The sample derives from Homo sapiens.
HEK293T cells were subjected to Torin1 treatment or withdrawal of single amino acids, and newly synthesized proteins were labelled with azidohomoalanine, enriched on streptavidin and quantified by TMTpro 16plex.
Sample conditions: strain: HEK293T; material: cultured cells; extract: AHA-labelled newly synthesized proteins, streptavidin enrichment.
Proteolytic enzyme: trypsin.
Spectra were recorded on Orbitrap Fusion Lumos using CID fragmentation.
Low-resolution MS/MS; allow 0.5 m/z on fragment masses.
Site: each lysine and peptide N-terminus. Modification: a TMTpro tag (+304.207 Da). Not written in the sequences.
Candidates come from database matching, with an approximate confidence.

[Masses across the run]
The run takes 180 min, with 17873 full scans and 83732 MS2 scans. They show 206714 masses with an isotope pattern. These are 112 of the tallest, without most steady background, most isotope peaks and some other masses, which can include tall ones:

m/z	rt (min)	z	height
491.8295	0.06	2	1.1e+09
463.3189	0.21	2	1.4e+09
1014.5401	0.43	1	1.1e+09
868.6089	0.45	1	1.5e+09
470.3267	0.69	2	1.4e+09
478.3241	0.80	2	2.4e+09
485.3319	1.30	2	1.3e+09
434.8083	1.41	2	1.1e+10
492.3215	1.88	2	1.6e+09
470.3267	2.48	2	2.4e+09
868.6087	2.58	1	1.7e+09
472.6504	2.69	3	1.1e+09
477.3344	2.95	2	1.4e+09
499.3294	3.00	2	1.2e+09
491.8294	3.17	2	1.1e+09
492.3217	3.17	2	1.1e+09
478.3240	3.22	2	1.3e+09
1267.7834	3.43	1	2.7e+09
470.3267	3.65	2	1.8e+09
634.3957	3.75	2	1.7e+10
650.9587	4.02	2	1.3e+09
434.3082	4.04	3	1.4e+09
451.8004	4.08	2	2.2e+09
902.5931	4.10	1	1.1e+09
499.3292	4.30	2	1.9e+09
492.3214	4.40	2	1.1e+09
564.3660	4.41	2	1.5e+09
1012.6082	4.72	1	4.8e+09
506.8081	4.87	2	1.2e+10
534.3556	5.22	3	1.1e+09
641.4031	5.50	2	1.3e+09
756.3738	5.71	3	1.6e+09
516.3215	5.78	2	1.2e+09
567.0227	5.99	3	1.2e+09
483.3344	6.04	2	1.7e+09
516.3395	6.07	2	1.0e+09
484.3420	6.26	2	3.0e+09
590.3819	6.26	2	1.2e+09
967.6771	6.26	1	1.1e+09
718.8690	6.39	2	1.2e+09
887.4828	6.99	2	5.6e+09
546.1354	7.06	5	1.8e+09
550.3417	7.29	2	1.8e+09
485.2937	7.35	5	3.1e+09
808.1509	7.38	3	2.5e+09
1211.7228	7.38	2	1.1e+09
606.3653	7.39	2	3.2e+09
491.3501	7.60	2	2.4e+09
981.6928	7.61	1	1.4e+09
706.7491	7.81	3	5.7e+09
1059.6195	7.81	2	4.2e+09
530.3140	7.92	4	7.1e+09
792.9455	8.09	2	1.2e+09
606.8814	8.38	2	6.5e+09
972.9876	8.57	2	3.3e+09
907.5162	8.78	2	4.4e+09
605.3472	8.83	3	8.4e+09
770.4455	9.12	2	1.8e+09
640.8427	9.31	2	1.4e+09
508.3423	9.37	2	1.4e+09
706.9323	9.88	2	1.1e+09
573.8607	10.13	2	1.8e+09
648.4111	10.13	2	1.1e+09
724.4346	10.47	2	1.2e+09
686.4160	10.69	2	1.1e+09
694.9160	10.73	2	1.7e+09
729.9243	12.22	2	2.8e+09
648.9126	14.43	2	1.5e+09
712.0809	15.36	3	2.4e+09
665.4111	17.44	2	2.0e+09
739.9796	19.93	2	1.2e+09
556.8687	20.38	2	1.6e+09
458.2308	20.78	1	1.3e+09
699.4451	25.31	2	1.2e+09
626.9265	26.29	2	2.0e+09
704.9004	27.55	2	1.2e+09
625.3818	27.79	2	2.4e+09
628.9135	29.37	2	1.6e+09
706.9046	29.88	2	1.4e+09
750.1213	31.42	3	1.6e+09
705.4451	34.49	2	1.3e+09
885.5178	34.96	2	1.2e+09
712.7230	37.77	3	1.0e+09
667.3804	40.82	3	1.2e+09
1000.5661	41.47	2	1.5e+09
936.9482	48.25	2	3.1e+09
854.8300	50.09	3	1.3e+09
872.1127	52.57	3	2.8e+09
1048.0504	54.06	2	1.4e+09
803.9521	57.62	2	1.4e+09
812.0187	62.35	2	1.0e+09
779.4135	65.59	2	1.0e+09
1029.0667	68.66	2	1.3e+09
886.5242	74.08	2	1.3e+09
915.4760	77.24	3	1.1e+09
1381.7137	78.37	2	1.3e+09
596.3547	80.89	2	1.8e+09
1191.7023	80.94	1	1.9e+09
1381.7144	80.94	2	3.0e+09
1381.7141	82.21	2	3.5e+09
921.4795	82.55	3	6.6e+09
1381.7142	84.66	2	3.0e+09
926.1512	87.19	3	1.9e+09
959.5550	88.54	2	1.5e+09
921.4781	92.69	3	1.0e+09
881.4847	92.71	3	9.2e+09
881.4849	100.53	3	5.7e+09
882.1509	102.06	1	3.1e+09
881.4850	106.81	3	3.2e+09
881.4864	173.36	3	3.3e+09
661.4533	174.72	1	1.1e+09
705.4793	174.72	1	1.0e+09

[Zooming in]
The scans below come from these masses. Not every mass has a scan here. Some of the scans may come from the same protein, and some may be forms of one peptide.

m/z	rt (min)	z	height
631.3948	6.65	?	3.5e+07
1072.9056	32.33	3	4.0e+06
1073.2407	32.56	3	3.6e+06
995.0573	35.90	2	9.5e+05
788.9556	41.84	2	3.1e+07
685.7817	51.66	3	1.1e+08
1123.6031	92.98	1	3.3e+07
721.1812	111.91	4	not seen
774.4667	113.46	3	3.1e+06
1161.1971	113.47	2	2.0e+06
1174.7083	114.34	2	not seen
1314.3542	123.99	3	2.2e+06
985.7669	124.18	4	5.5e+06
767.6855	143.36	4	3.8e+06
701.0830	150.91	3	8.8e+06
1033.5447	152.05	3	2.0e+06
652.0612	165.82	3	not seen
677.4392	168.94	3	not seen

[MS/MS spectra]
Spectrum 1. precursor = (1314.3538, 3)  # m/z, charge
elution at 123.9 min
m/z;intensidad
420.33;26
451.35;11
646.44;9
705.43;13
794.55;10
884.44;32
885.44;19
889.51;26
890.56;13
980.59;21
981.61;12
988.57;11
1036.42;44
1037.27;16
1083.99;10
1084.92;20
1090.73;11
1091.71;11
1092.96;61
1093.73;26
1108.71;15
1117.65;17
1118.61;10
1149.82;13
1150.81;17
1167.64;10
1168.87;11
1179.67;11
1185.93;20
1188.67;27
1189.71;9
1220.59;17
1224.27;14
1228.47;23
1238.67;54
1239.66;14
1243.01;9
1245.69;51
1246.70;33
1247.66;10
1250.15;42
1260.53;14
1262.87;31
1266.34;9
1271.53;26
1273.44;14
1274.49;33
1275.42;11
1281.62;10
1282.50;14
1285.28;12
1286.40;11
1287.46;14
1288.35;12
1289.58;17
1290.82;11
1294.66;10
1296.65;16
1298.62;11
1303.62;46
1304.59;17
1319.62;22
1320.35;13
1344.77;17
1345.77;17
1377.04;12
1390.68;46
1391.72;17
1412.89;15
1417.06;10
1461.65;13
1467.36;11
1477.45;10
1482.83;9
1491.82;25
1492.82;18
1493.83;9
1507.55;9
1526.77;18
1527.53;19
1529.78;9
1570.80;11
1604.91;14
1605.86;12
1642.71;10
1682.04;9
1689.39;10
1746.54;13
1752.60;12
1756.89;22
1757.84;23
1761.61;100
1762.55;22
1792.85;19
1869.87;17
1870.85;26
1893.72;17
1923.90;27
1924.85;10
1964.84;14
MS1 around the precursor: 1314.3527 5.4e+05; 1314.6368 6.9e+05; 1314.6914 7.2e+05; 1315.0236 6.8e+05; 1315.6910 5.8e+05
Annotation: 420.33 [b1] | 451.35 [y1] | 646.44 [b3] | 794.55 [y4] | 889.51 [b6] | 890.56 [b6 M+1] | 980.59 [y6] | 981.61 [y6 M+1] | 988.57 [b7] | 1036.42 [y15²⁺] | 1092.96 [y16²⁺] | 1108.71 [y7] | 1117.65 [b8] | 1118.61 [b8 M+1] | 1150.81 [y17²⁺] | 1188.67 [b9] | 1189.71 [b9 M+1] | 1243.01 [y19²⁺] | 1245.69 [y8] | 1246.70 [y8 M+1] | 1271.53 [y20²⁺] | 1303.62 [b10] | 1304.59 [b10 M+1] | 1344.77 [y9] | 1345.77 [y9 M+1] | 1412.89 [y23²⁺] | 1477.45 [y24²⁺] | 1491.82 [y10] | 1492.82 [y10 M+1] | 1526.77 [y25²⁺] | 1570.80 [b13] | 1604.91 [y11] | 1605.86 [y11 M+1] | 1689.39 [b29²⁺] | 1756.89 [b15] | 1757.84 [b15 M+1] | 1761.61 [y30²⁺] | 1869.87 [b16]
Possible identities:
* DPEAGDVEADPGLADLPQ[Deamidated]QLLFVHQGETELK (50%)
* DPEAGDVEADPGLADLPQQ[Deamidated]LLFVHQGETELK (40%)
* other (10%)
The doubt is over which residue is modified.
From: Glutamate-rich WD repeat-containing protein 1 (GRWD1, Q9BQ67)

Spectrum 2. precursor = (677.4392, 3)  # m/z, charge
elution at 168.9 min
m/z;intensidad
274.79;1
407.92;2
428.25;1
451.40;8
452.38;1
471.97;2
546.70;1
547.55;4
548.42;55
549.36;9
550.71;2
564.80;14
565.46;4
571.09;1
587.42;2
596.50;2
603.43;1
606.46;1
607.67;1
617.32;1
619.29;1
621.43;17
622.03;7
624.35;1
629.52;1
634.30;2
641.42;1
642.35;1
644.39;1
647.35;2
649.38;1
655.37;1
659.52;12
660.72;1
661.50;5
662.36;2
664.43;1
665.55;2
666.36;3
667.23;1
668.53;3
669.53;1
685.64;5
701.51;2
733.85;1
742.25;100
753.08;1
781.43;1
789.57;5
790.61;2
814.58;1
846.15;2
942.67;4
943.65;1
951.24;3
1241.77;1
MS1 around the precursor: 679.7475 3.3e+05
Annotation: 451.40 [y1] | 452.38 [y1 M+1] | 548.42 [y2] | 549.36 [y2 M+1] | 564.80 [b7²⁺] | 621.43 [b8²⁺] | 661.50 [y3] | 662.36 [y3 M+1] | 685.64 [b9²⁺] | 742.25 [b10²⁺] | 789.57 [y4] | 942.67 [b6] | 943.65 [b6 M+1]
Possible identities:
* ILAVLQWLQLPK (99%)
From: Ectonucleotide pyrophosphatase/phosphodiesterase family member 1 (ENPP1, P22413)

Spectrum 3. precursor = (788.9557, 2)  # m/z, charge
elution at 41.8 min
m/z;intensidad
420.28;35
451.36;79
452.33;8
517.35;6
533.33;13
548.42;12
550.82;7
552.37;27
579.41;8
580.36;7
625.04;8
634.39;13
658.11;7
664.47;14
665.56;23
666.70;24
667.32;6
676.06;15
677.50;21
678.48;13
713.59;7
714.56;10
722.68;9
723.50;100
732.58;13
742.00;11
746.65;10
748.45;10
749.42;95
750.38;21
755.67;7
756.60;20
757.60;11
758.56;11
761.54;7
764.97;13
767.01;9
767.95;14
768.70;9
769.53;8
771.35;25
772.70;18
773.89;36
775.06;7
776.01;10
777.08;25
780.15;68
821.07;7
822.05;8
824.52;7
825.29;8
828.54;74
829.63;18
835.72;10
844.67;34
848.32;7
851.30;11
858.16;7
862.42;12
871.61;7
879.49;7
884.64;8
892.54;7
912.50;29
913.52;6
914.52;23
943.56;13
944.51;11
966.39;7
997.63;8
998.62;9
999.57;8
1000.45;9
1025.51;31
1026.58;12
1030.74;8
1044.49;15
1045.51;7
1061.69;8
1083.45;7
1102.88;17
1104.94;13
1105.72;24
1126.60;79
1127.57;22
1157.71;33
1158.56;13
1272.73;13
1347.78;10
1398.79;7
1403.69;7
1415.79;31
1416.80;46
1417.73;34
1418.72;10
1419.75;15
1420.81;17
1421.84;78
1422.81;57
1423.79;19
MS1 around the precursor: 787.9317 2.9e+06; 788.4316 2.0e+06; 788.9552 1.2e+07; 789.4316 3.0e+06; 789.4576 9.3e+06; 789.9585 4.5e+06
Annotation: 451.36 [y1] | 452.33 [y1 M+1] | 533.33 [b3] | 677.50 [y3] | 780.15 [precursor-H2O²⁺] | 997.63 [b7] | 1044.49 [y6] | 1045.51 [y6 M+1] | 1126.60 [b8] | 1127.57 [b8 M+1]
Possible identities:
* NGGPRNPEK (95%)
From: Dedicator of cytokinesis protein 3 (DOCK3, Q8IZD9)

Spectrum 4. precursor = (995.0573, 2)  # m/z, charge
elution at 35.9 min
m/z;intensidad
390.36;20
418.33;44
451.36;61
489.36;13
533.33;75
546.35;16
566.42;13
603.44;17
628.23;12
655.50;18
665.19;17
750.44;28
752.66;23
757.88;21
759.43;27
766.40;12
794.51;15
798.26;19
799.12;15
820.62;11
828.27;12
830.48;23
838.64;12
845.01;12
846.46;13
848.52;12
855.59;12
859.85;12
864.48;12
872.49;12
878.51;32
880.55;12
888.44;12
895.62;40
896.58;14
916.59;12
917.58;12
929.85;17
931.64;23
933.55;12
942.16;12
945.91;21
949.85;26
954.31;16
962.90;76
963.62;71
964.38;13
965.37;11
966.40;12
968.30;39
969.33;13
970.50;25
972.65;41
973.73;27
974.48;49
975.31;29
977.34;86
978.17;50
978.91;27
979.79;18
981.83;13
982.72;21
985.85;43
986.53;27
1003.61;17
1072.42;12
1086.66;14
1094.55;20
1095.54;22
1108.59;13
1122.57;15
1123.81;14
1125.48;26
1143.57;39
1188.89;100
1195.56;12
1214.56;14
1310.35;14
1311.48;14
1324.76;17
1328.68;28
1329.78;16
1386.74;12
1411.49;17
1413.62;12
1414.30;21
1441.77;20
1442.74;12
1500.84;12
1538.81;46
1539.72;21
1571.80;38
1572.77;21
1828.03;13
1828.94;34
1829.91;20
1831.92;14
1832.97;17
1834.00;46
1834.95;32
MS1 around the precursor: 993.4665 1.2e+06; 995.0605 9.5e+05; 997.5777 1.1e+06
Annotation: 390.36 [a1] | 418.33 [b1] | 451.36 [y1] | 489.36 [b2] | 566.42 [y2] | 603.44 [b3] | 794.51 [y4] | 878.51 [y5-NH3] | 895.62 [y5] | 896.58 [y5 M+1] | 963.62 [b6-H2O] | 985.85 [precursor-H2O²⁺] | 1094.55 [b7] | 1122.57 [y7] | 1195.56 [b8] | 1324.76 [b9] | 1386.74 [y9] | 1500.84 [y10] | 1538.81 [b11] | 1539.72 [b11 M+1] | 1571.80 [y11] | 1572.77 [y11 M+1]
Possible identities:
* IANTYNLTEVDK (98%)
From: Kelch-like protein 13 (KLHL13, Q9P2N7)

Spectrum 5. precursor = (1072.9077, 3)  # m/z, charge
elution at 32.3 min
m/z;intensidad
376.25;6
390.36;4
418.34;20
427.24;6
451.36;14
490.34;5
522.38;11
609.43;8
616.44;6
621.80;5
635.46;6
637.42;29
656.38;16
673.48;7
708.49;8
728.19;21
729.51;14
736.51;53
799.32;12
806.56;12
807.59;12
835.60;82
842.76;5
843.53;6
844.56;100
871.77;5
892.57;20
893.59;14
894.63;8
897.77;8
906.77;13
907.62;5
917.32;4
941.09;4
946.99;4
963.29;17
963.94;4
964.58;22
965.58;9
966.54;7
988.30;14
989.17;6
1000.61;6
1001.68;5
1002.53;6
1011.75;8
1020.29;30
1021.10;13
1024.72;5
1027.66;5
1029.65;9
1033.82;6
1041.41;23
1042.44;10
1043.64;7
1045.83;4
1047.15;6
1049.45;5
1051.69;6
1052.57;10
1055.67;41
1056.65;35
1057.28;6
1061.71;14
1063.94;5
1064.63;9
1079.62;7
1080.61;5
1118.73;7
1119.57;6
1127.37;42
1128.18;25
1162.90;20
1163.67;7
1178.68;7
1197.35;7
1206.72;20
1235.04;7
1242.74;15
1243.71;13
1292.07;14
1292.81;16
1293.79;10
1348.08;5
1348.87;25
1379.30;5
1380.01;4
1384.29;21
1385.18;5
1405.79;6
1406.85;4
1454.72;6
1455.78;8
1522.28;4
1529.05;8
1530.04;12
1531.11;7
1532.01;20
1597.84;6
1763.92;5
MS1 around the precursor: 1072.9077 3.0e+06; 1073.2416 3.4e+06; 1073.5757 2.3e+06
Annotation: 451.36 [y1] | 522.38 [y2] | 635.46 [y3] | 656.38 [b3-NH3] | 673.48 [b3] | 728.19 [b10²⁺] | 799.32 [b12²⁺] | 806.56 [y5] | 842.76 [b13²⁺] | 871.77 [b5] | 897.77 [b14-H2O²⁺] | 906.77 [b14²⁺] | 963.29 [b15²⁺] | 964.58 [y7] | 965.58 [y7 M+1] | 988.30 [y17²⁺] | 1000.61 [b6] | 1020.29 [b16²⁺] | 1061.71 [y8-H2O] | 1079.62 [y8] | 1080.61 [y8 M+1] | 1127.37 [b18²⁺] | 1162.90 [b19²⁺] | 1178.68 [y9] | 1242.74 [b8] | 1243.71 [b8 M+1] | 1292.07 [b22²⁺] | 1292.81 [y10] | 1293.79 [y10 M+1] | 1405.79 [y11] | 1406.85 [y11 M+1] | 1454.72 [b10]
Possible identities:
* RPDVVENQPDAASQLNVDASGNLAK (99%)
From: Methionine adenosyltransferase 2 subunit beta (MAT2B, Q9NZL9)

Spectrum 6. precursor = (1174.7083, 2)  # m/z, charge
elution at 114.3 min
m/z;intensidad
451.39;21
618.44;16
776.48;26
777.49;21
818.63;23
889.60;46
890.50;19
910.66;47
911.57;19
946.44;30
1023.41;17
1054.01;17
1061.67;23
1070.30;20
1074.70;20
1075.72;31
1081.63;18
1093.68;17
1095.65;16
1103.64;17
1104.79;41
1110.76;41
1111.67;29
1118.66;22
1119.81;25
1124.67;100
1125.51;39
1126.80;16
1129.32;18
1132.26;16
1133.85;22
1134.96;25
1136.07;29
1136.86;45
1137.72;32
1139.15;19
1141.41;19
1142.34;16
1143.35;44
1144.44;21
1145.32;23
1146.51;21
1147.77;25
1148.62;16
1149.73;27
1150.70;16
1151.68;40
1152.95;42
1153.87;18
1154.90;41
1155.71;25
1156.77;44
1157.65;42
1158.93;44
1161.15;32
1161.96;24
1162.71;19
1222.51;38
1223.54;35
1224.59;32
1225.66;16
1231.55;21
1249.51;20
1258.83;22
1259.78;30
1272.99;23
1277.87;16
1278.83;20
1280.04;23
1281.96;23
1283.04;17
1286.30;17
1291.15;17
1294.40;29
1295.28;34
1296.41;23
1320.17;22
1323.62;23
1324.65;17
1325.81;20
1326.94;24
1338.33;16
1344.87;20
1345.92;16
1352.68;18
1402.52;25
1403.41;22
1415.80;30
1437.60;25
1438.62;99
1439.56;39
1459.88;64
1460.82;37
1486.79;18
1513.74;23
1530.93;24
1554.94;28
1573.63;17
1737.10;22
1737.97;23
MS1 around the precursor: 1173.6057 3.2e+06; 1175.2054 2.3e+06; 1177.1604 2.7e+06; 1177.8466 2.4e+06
Annotation: 451.39 [y1] | 618.44 [b3] | 818.63 [b5] | 889.60 [b6] | 890.50 [b6 M+1] | 1061.67 [y7] | 1459.88 [y11] | 1460.82 [y11 M+1] | 1530.93 [y12]
Possible identities:
* VVDSLAPSITNVLVQGK (90%)
From: Isoform 3 of Phosphorylase b kinase regulatory subunit beta (PHKB, Q93100-3)

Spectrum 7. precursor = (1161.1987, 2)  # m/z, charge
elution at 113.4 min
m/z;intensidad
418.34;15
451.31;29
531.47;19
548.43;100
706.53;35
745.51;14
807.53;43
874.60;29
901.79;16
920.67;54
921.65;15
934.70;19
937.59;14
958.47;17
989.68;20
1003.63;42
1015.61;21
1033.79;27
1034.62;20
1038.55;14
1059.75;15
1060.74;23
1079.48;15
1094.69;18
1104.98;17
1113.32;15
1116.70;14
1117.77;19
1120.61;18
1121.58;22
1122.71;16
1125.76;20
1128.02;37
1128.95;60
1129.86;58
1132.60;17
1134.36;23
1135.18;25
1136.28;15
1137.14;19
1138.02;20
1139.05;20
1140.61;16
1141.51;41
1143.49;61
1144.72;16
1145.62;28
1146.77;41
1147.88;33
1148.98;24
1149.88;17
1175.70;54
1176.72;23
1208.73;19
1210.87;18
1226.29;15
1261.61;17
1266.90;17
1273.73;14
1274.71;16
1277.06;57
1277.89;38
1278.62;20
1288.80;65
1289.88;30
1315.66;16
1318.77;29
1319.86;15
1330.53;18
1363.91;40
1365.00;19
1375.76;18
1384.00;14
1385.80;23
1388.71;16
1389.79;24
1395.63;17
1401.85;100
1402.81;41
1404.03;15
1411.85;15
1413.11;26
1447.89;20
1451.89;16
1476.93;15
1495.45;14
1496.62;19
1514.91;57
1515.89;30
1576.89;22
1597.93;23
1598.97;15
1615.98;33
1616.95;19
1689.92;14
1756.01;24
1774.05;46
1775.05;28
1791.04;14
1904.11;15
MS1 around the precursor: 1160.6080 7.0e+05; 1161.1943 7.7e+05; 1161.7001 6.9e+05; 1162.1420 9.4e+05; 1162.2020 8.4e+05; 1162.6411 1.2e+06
Annotation: 418.34 [b1] | 451.31 [y1] | 531.47 [b2] | 548.43 [y2] | 706.53 [y4] | 745.51 [b4] | 807.53 [y5] | 874.60 [b5] | 920.67 [y6] | 921.65 [y6 M+1] | 1003.63 [b6] | 1033.79 [y7] | 1034.62 [y7 M+1] | 1060.74 [b7] | 1146.77 [y8] | 1147.88 [y8 M+1] | 1175.70 [b8] | 1176.72 [b8 M+1] | 1288.80 [b9] | 1289.88 [b9 M+1] | 1318.77 [y10] | 1319.86 [y10 M+1] | 1401.85 [b10] | 1402.81 [b10 M+1] | 1447.89 [y11] | 1514.91 [b11] | 1515.89 [b11 M+1] | 1576.89 [y12] | 1597.93 [b12-H2O] | 1598.97 [b12-H2O M+1] | 1615.98 [b12] | 1616.95 [b12 M+1] | 1689.92 [y13] | 1756.01 [b14-H2O] | 1774.05 [b14] | 1775.05 [b14 M+1] | 1791.04 [y14] | 1904.11 [y15]
Possible identities:
* IITLEEGDIILTGTPK (90%)
From: Oxaloacetate tautomerase FAHD1, mitochondrial (FAHD1, Q6P587)

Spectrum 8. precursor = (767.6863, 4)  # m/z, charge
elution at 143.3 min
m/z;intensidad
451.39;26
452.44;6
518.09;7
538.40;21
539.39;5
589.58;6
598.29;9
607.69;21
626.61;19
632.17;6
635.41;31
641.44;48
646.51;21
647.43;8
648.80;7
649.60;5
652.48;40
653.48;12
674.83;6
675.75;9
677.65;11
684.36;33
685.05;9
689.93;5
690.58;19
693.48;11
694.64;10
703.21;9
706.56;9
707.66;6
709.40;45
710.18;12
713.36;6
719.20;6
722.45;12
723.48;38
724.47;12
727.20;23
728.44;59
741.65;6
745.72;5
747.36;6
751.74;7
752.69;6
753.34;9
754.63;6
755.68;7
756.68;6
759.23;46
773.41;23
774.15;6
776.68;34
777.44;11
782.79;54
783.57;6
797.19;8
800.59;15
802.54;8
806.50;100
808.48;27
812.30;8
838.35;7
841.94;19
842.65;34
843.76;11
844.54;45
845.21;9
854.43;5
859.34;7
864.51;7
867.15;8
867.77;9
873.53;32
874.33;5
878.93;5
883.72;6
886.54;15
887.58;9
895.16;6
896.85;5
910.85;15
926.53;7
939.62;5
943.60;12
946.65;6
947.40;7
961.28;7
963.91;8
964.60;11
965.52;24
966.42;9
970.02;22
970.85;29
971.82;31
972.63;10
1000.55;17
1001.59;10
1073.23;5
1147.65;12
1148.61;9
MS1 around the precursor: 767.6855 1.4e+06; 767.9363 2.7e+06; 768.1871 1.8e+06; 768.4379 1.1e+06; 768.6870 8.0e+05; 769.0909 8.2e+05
Annotation: 451.39 [y1] | 452.44 [y1 M+1] | 538.40 [y2] | 539.39 [y2 M+1] | 641.44 [b12³⁺] | 646.51 [b3] | 647.43 [b3 M+1] | 652.48 [y3] | 653.48 [y3 M+1] | 677.65 [b7²⁺] | 693.48 [y10²⁺] | 709.40 [b14³⁺] | 723.48 [y4] | 724.47 [y4 M+1] | 727.20 [b8²⁺] | 728.44 [b15³⁺] | 759.23 [y11²⁺] | 776.68 [b9²⁺] | 782.79 [b16³⁺] | 806.50 [b17³⁺] | 808.48 [y12²⁺ or y17³⁺] | 844.54 [b18³⁺] | 864.51 [b5] | 873.53 [b19³⁺] | 886.54 [y5] | 887.58 [y5 M+1] | 910.85 [b11²⁺] | 926.53 [y6-NH3] | 943.60 [y6] | 961.28 [b12²⁺] | 1000.55 [y7] | 1001.59 [y7 M+1] | 1147.65 [y8] | 1148.61 [y8 M+1]
Possible identities:
* LIDAFKGVVMHTFGGYANSK (99%)
From: WD repeat-containing protein 82 (WDR82, Q6UXN9)

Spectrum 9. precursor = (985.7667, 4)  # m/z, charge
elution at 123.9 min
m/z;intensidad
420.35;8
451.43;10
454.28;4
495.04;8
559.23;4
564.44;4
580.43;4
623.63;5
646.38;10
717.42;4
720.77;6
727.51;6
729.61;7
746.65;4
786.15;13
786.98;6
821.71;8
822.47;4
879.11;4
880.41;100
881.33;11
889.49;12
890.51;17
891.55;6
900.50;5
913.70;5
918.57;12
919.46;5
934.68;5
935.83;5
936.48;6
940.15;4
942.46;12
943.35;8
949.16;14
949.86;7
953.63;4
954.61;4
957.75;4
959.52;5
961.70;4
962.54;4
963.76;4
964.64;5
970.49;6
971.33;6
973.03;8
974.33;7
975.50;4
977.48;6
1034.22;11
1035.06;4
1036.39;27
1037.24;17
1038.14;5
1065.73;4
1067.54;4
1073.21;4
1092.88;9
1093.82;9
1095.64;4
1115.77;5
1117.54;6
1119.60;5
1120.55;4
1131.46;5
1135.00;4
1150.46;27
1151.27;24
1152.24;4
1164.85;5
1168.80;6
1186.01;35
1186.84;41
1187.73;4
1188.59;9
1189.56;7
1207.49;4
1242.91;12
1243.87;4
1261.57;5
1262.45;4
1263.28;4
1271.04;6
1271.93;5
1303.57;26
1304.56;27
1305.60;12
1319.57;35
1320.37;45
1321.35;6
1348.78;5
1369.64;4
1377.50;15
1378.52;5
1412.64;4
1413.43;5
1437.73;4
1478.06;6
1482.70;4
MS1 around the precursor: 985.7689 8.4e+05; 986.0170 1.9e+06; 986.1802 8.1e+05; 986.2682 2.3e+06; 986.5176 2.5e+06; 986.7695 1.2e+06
Annotation: 420.35 [b1] | 451.43 [y1] | 564.44 [y2] | 646.38 [b3] | 717.42 [b4] | 786.15 [b13²⁺] | 889.49 [b6] | 918.57 [y22³⁺] | 970.49 [b7-H2O] | 1036.39 [y15²⁺] | 1092.88 [y16²⁺] | 1117.54 [b8] | 1150.46 [y17²⁺] | 1186.01 [y18²⁺] | 1188.59 [b9] | 1189.56 [b9 M+1] | 1303.57 [b10] | 1319.57 [y21²⁺]
Possible identities:
* DPEAGDVEADPGLADLPQQLLFVHQGETELK (99%)
From: Glutamate-rich WD repeat-containing protein 1 (GRWD1, Q9BQ67)

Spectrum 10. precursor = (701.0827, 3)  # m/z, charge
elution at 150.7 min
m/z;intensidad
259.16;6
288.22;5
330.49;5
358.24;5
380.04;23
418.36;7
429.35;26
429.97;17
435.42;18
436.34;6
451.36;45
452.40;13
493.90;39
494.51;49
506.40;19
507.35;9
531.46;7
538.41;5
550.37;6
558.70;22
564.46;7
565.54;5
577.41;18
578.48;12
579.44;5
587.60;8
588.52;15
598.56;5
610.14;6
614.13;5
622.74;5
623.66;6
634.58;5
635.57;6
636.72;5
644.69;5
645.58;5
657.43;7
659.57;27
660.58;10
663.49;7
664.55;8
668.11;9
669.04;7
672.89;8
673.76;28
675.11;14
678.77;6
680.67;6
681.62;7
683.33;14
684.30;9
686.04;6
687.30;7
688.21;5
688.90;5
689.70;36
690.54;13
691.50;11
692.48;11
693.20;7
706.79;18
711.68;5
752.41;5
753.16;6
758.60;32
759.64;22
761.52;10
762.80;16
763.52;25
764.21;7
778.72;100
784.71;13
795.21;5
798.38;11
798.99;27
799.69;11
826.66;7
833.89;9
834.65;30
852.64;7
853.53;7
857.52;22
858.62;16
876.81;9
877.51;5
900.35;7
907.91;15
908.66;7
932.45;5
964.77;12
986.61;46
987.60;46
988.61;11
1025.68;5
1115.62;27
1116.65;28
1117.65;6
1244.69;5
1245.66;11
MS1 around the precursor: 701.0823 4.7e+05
Annotation: 288.22 [y2] | 418.36 [b1] | 435.42 [y3] | 436.34 [y3 M+1] | 493.90 [y9²⁺] | 506.40 [y4] | 531.46 [b2] | 577.41 [y5] | 659.57 [b3] | 660.58 [b3 M+1] | 706.79 [b10²⁺] | 758.60 [b4] | 761.52 [y7] | 798.38 [b12²⁺] | 857.52 [b5] | 907.91 [b14²⁺] | 986.61 [y9 or b6] | 1115.62 [y10 or b7] | 1244.69 [y11]
Possible identities:
* LLQVVEEPQALAAFLR (99%)
From: Glutamate-rich WD repeat-containing protein 1 (GRWD1, Q9BQ67)

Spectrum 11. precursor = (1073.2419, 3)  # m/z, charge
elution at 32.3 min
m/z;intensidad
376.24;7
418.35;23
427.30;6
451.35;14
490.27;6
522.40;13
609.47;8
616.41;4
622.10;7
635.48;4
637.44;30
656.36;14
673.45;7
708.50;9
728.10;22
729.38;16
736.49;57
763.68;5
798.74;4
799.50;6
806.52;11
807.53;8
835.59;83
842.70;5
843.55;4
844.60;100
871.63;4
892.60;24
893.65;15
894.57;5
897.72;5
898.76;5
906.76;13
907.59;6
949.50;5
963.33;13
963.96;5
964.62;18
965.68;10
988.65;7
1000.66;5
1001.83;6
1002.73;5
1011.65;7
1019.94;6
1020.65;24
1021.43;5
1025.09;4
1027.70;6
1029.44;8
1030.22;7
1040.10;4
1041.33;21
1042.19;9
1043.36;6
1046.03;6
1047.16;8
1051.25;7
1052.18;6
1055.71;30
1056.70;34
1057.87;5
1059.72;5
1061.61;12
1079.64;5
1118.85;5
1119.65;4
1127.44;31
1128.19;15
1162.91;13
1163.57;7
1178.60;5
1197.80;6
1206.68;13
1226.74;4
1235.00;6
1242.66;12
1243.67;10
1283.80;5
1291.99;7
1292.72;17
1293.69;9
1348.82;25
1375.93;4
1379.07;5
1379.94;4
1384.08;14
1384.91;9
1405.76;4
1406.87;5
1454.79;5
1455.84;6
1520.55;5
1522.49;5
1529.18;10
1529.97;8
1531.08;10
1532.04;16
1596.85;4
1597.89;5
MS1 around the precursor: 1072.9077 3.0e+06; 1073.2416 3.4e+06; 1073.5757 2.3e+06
Annotation: 451.35 [y1] | 522.40 [y2] | 635.48 [y3] | 656.36 [b3-NH3] | 673.45 [b3] | 799.50 [b12²⁺] | 806.52 [y5] | 871.63 [b5] | 964.62 [y7] | 965.68 [y7 M+1] | 1000.66 [b6] | 1020.65 [b16²⁺] | 1079.64 [y8] | 1127.44 [b18²⁺] | 1206.68 [b20²⁺] | 1292.72 [y10] | 1293.69 [y10 M+1] | 1348.82 [b23²⁺] | 1384.08 [b24²⁺] | 1405.76 [y11] | 1406.87 [y11 M+1] | 1455.84 [b10] | 1597.89 [b12]
Possible identities:
* RPDVVEN[Deamidated]QPDAASQLNVDASGNLAK (40%)
* RPDVVENQ[Deamidated]PDAASQLNVDASGNLAK (25%)
* RPDVVENQPDAASQ[Deamidated]LNVDASGNLAK (20%)
* RPDVVENQPDAASQLN[Deamidated]VDASGNLAK (10%)
The doubt is over which residue is modified.
From: Methionine adenosyltransferase 2 subunit beta (MAT2B, Q9NZL9)

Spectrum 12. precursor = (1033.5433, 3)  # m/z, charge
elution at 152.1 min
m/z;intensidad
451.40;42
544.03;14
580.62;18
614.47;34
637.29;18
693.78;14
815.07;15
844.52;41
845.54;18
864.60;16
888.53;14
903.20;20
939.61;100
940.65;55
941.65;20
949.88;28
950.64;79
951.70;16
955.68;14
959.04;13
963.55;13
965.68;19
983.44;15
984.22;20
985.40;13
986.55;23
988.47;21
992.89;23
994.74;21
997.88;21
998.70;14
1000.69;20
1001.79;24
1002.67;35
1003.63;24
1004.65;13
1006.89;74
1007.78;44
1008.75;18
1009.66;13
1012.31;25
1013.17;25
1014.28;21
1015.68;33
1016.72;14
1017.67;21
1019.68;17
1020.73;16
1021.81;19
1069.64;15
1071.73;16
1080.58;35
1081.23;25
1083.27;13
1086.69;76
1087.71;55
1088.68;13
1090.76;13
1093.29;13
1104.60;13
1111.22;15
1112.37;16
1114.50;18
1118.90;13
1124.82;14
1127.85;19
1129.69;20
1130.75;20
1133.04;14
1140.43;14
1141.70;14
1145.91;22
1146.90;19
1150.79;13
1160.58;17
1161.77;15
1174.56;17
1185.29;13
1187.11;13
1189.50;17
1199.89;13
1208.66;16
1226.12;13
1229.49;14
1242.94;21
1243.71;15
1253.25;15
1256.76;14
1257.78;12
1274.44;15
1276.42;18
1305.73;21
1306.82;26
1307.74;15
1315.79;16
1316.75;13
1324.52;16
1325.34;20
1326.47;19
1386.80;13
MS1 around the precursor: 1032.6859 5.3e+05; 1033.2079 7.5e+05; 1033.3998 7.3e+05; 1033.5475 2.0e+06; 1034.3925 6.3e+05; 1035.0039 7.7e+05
Annotation: 451.40 [y1] | 614.47 [y2] | 844.52 [b5] | 845.54 [b5 M+1] | 864.60 [b13²⁺] | 939.61 [y5] | 940.65 [y5 M+1] | 950.64 [b15²⁺] | 986.55 [y15²⁺] | 1006.89 [b16²⁺] | 1069.64 [y6-NH3] | 1080.58 [b17²⁺] | 1086.69 [y6] | 1087.71 [y6 M+1] | 1199.89 [y7] | 1256.76 [y8] | 1257.78 [y8 M+1] | 1386.80 [b10]
Possible identities:
* SGTFFWPGSDVEIN[Deamidated]GIFPDIYK (90%)
From: Ectonucleotide pyrophosphatase/phosphodiesterase family member 1 (ENPP1, P22413)

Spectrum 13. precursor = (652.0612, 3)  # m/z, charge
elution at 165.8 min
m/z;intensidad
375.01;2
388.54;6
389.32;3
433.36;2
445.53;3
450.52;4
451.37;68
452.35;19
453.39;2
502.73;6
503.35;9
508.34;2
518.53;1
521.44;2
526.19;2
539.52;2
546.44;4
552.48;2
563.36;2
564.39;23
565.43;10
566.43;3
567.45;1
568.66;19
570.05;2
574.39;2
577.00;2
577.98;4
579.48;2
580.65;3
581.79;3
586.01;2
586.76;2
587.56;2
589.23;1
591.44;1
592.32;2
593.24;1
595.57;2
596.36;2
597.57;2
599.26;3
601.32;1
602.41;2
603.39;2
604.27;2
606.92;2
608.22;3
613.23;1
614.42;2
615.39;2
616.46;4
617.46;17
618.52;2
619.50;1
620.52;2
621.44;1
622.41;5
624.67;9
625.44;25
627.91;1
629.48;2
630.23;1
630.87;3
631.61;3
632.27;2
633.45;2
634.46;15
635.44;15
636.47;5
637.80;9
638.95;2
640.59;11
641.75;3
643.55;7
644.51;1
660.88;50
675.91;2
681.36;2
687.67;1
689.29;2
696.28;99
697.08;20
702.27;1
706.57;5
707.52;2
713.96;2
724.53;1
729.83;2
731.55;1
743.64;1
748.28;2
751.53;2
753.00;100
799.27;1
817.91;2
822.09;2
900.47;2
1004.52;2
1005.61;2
Annotation: 451.37 [y1] | 546.44 [y2-H2O] | 564.39 [y2] | 565.43 [y2 M+1] | 568.66 [b7²⁺] | 617.46 [y3-H2O] | 635.44 [y3] | 636.47 [y3 M+1] | 696.28 [b10²⁺] | 706.57 [y4] | 707.52 [y4 M+1] | 1004.52 [b6] | 1005.61 [b6 M+1]
Possible identities:
* FNPILDMLAALK (95%)
From: Isoform 3 of Phosphorylase b kinase regulatory subunit beta (PHKB, Q93100-3) (or a close relative)

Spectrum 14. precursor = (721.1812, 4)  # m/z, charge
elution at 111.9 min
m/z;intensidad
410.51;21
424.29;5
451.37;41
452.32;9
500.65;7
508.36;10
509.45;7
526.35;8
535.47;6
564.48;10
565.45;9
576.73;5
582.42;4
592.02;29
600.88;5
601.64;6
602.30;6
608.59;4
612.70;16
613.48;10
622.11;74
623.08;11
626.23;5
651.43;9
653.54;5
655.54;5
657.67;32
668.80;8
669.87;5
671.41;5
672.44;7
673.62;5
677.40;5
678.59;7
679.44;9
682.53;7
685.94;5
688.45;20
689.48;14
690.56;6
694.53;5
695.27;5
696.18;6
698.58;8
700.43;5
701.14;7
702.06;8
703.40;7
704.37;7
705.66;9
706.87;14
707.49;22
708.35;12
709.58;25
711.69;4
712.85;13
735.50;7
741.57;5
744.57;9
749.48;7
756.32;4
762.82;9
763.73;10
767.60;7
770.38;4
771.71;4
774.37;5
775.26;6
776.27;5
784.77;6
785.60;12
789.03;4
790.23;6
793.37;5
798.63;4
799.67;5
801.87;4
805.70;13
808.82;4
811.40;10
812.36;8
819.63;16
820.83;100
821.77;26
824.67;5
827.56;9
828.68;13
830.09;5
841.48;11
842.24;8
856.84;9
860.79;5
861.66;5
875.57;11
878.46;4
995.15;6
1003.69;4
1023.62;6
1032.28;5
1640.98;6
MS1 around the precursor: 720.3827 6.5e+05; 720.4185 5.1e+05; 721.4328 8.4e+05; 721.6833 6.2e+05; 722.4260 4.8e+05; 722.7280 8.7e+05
Annotation: 410.51 [y5²⁺] | 451.37 [y1] | 452.32 [y1 M+1] | 564.48 [y2] | 622.11 [y9²⁺] | 651.43 [y3] | 657.67 [b10²⁺] | 688.45 [b4] | 706.87 [b11²⁺] | 735.50 [y11²⁺] | 767.60 [b5-H2O] | 785.60 [b5] | 819.63 [y5] | 820.83 [b13²⁺] | 841.48 [y13²⁺] | 1032.28 [b17²⁺]
Possible identities:
* VANVPNTSLLVNIPQPTPASLK (99%)
From: Transcriptional repressor p66-alpha (GATAD2A, Q86YP4)

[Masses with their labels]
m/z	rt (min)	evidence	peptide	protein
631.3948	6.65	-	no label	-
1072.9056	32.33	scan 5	RPDVVENQPDAASQLNVDASGNLAK	MAT2B
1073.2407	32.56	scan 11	RPDVVEN[Deamidated]QPDAASQLNVDASGNLAK (site uncertain)	MAT2B
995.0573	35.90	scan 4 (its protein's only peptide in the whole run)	IANTYNLTEVDK	KLHL13 (rests on one peptide)
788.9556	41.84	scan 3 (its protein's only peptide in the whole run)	NGGPRNPEK	DOCK3 (rests on one peptide)
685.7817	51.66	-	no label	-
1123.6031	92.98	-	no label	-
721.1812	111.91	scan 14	VANVPNTSLLVNIPQPTPASLK	GATAD2A
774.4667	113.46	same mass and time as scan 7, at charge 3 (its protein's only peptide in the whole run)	IITLEEGDIILTGTPK	FAHD1 (rests on one peptide)
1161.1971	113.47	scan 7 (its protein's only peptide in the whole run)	IITLEEGDIILTGTPK	FAHD1 (rests on one peptide)
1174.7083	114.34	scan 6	VVDSLAPSITNVLVQGK	PHKB
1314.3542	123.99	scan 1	DPEAGDVEADPGLADLPQ[Deamidated]QLLFVHQGETELK (site uncertain)	GRWD1
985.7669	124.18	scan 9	DPEAGDVEADPGLADLPQQLLFVHQGETELK	GRWD1
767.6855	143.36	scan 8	LIDAFKGVVMHTFGGYANSK	WDR82
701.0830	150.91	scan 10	LLQVVEEPQALAAFLR	GRWD1
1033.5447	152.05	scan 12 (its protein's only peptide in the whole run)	SGTFFWPGSDVEIN[Deamidated]GIFPDIYK	ENPP1 (rests on one peptide)
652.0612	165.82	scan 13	FNPILDMLAALK	PHKB (or a close relative)
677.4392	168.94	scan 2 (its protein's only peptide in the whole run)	ILAVLQWLQLPK	ENPP1 (rests on one peptide)

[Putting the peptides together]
- Scans 1, 9 and 10: 2 peptides of Glutamate-rich WD repeat-containing protein 1 (GRWD1, Q9BQ67). These scans cover residues 183-198 and 388-418 of its 446 residues.
- Scans 2 and 12: 2 peptides of Ectonucleotide pyrophosphatase/phosphodiesterase family member 1 (ENPP1, P22413). These scans cover residues 317-338 and 350-361 of its 925 residues.
- Scans 6 and 13: 2 peptides of Isoform 3 of Phosphorylase b kinase regulatory subunit beta (PHKB, Q93100-3). These scans cover residues 631-642 and 792-808 of its 1093 residues. 1 of the peptides could also come from a close relative.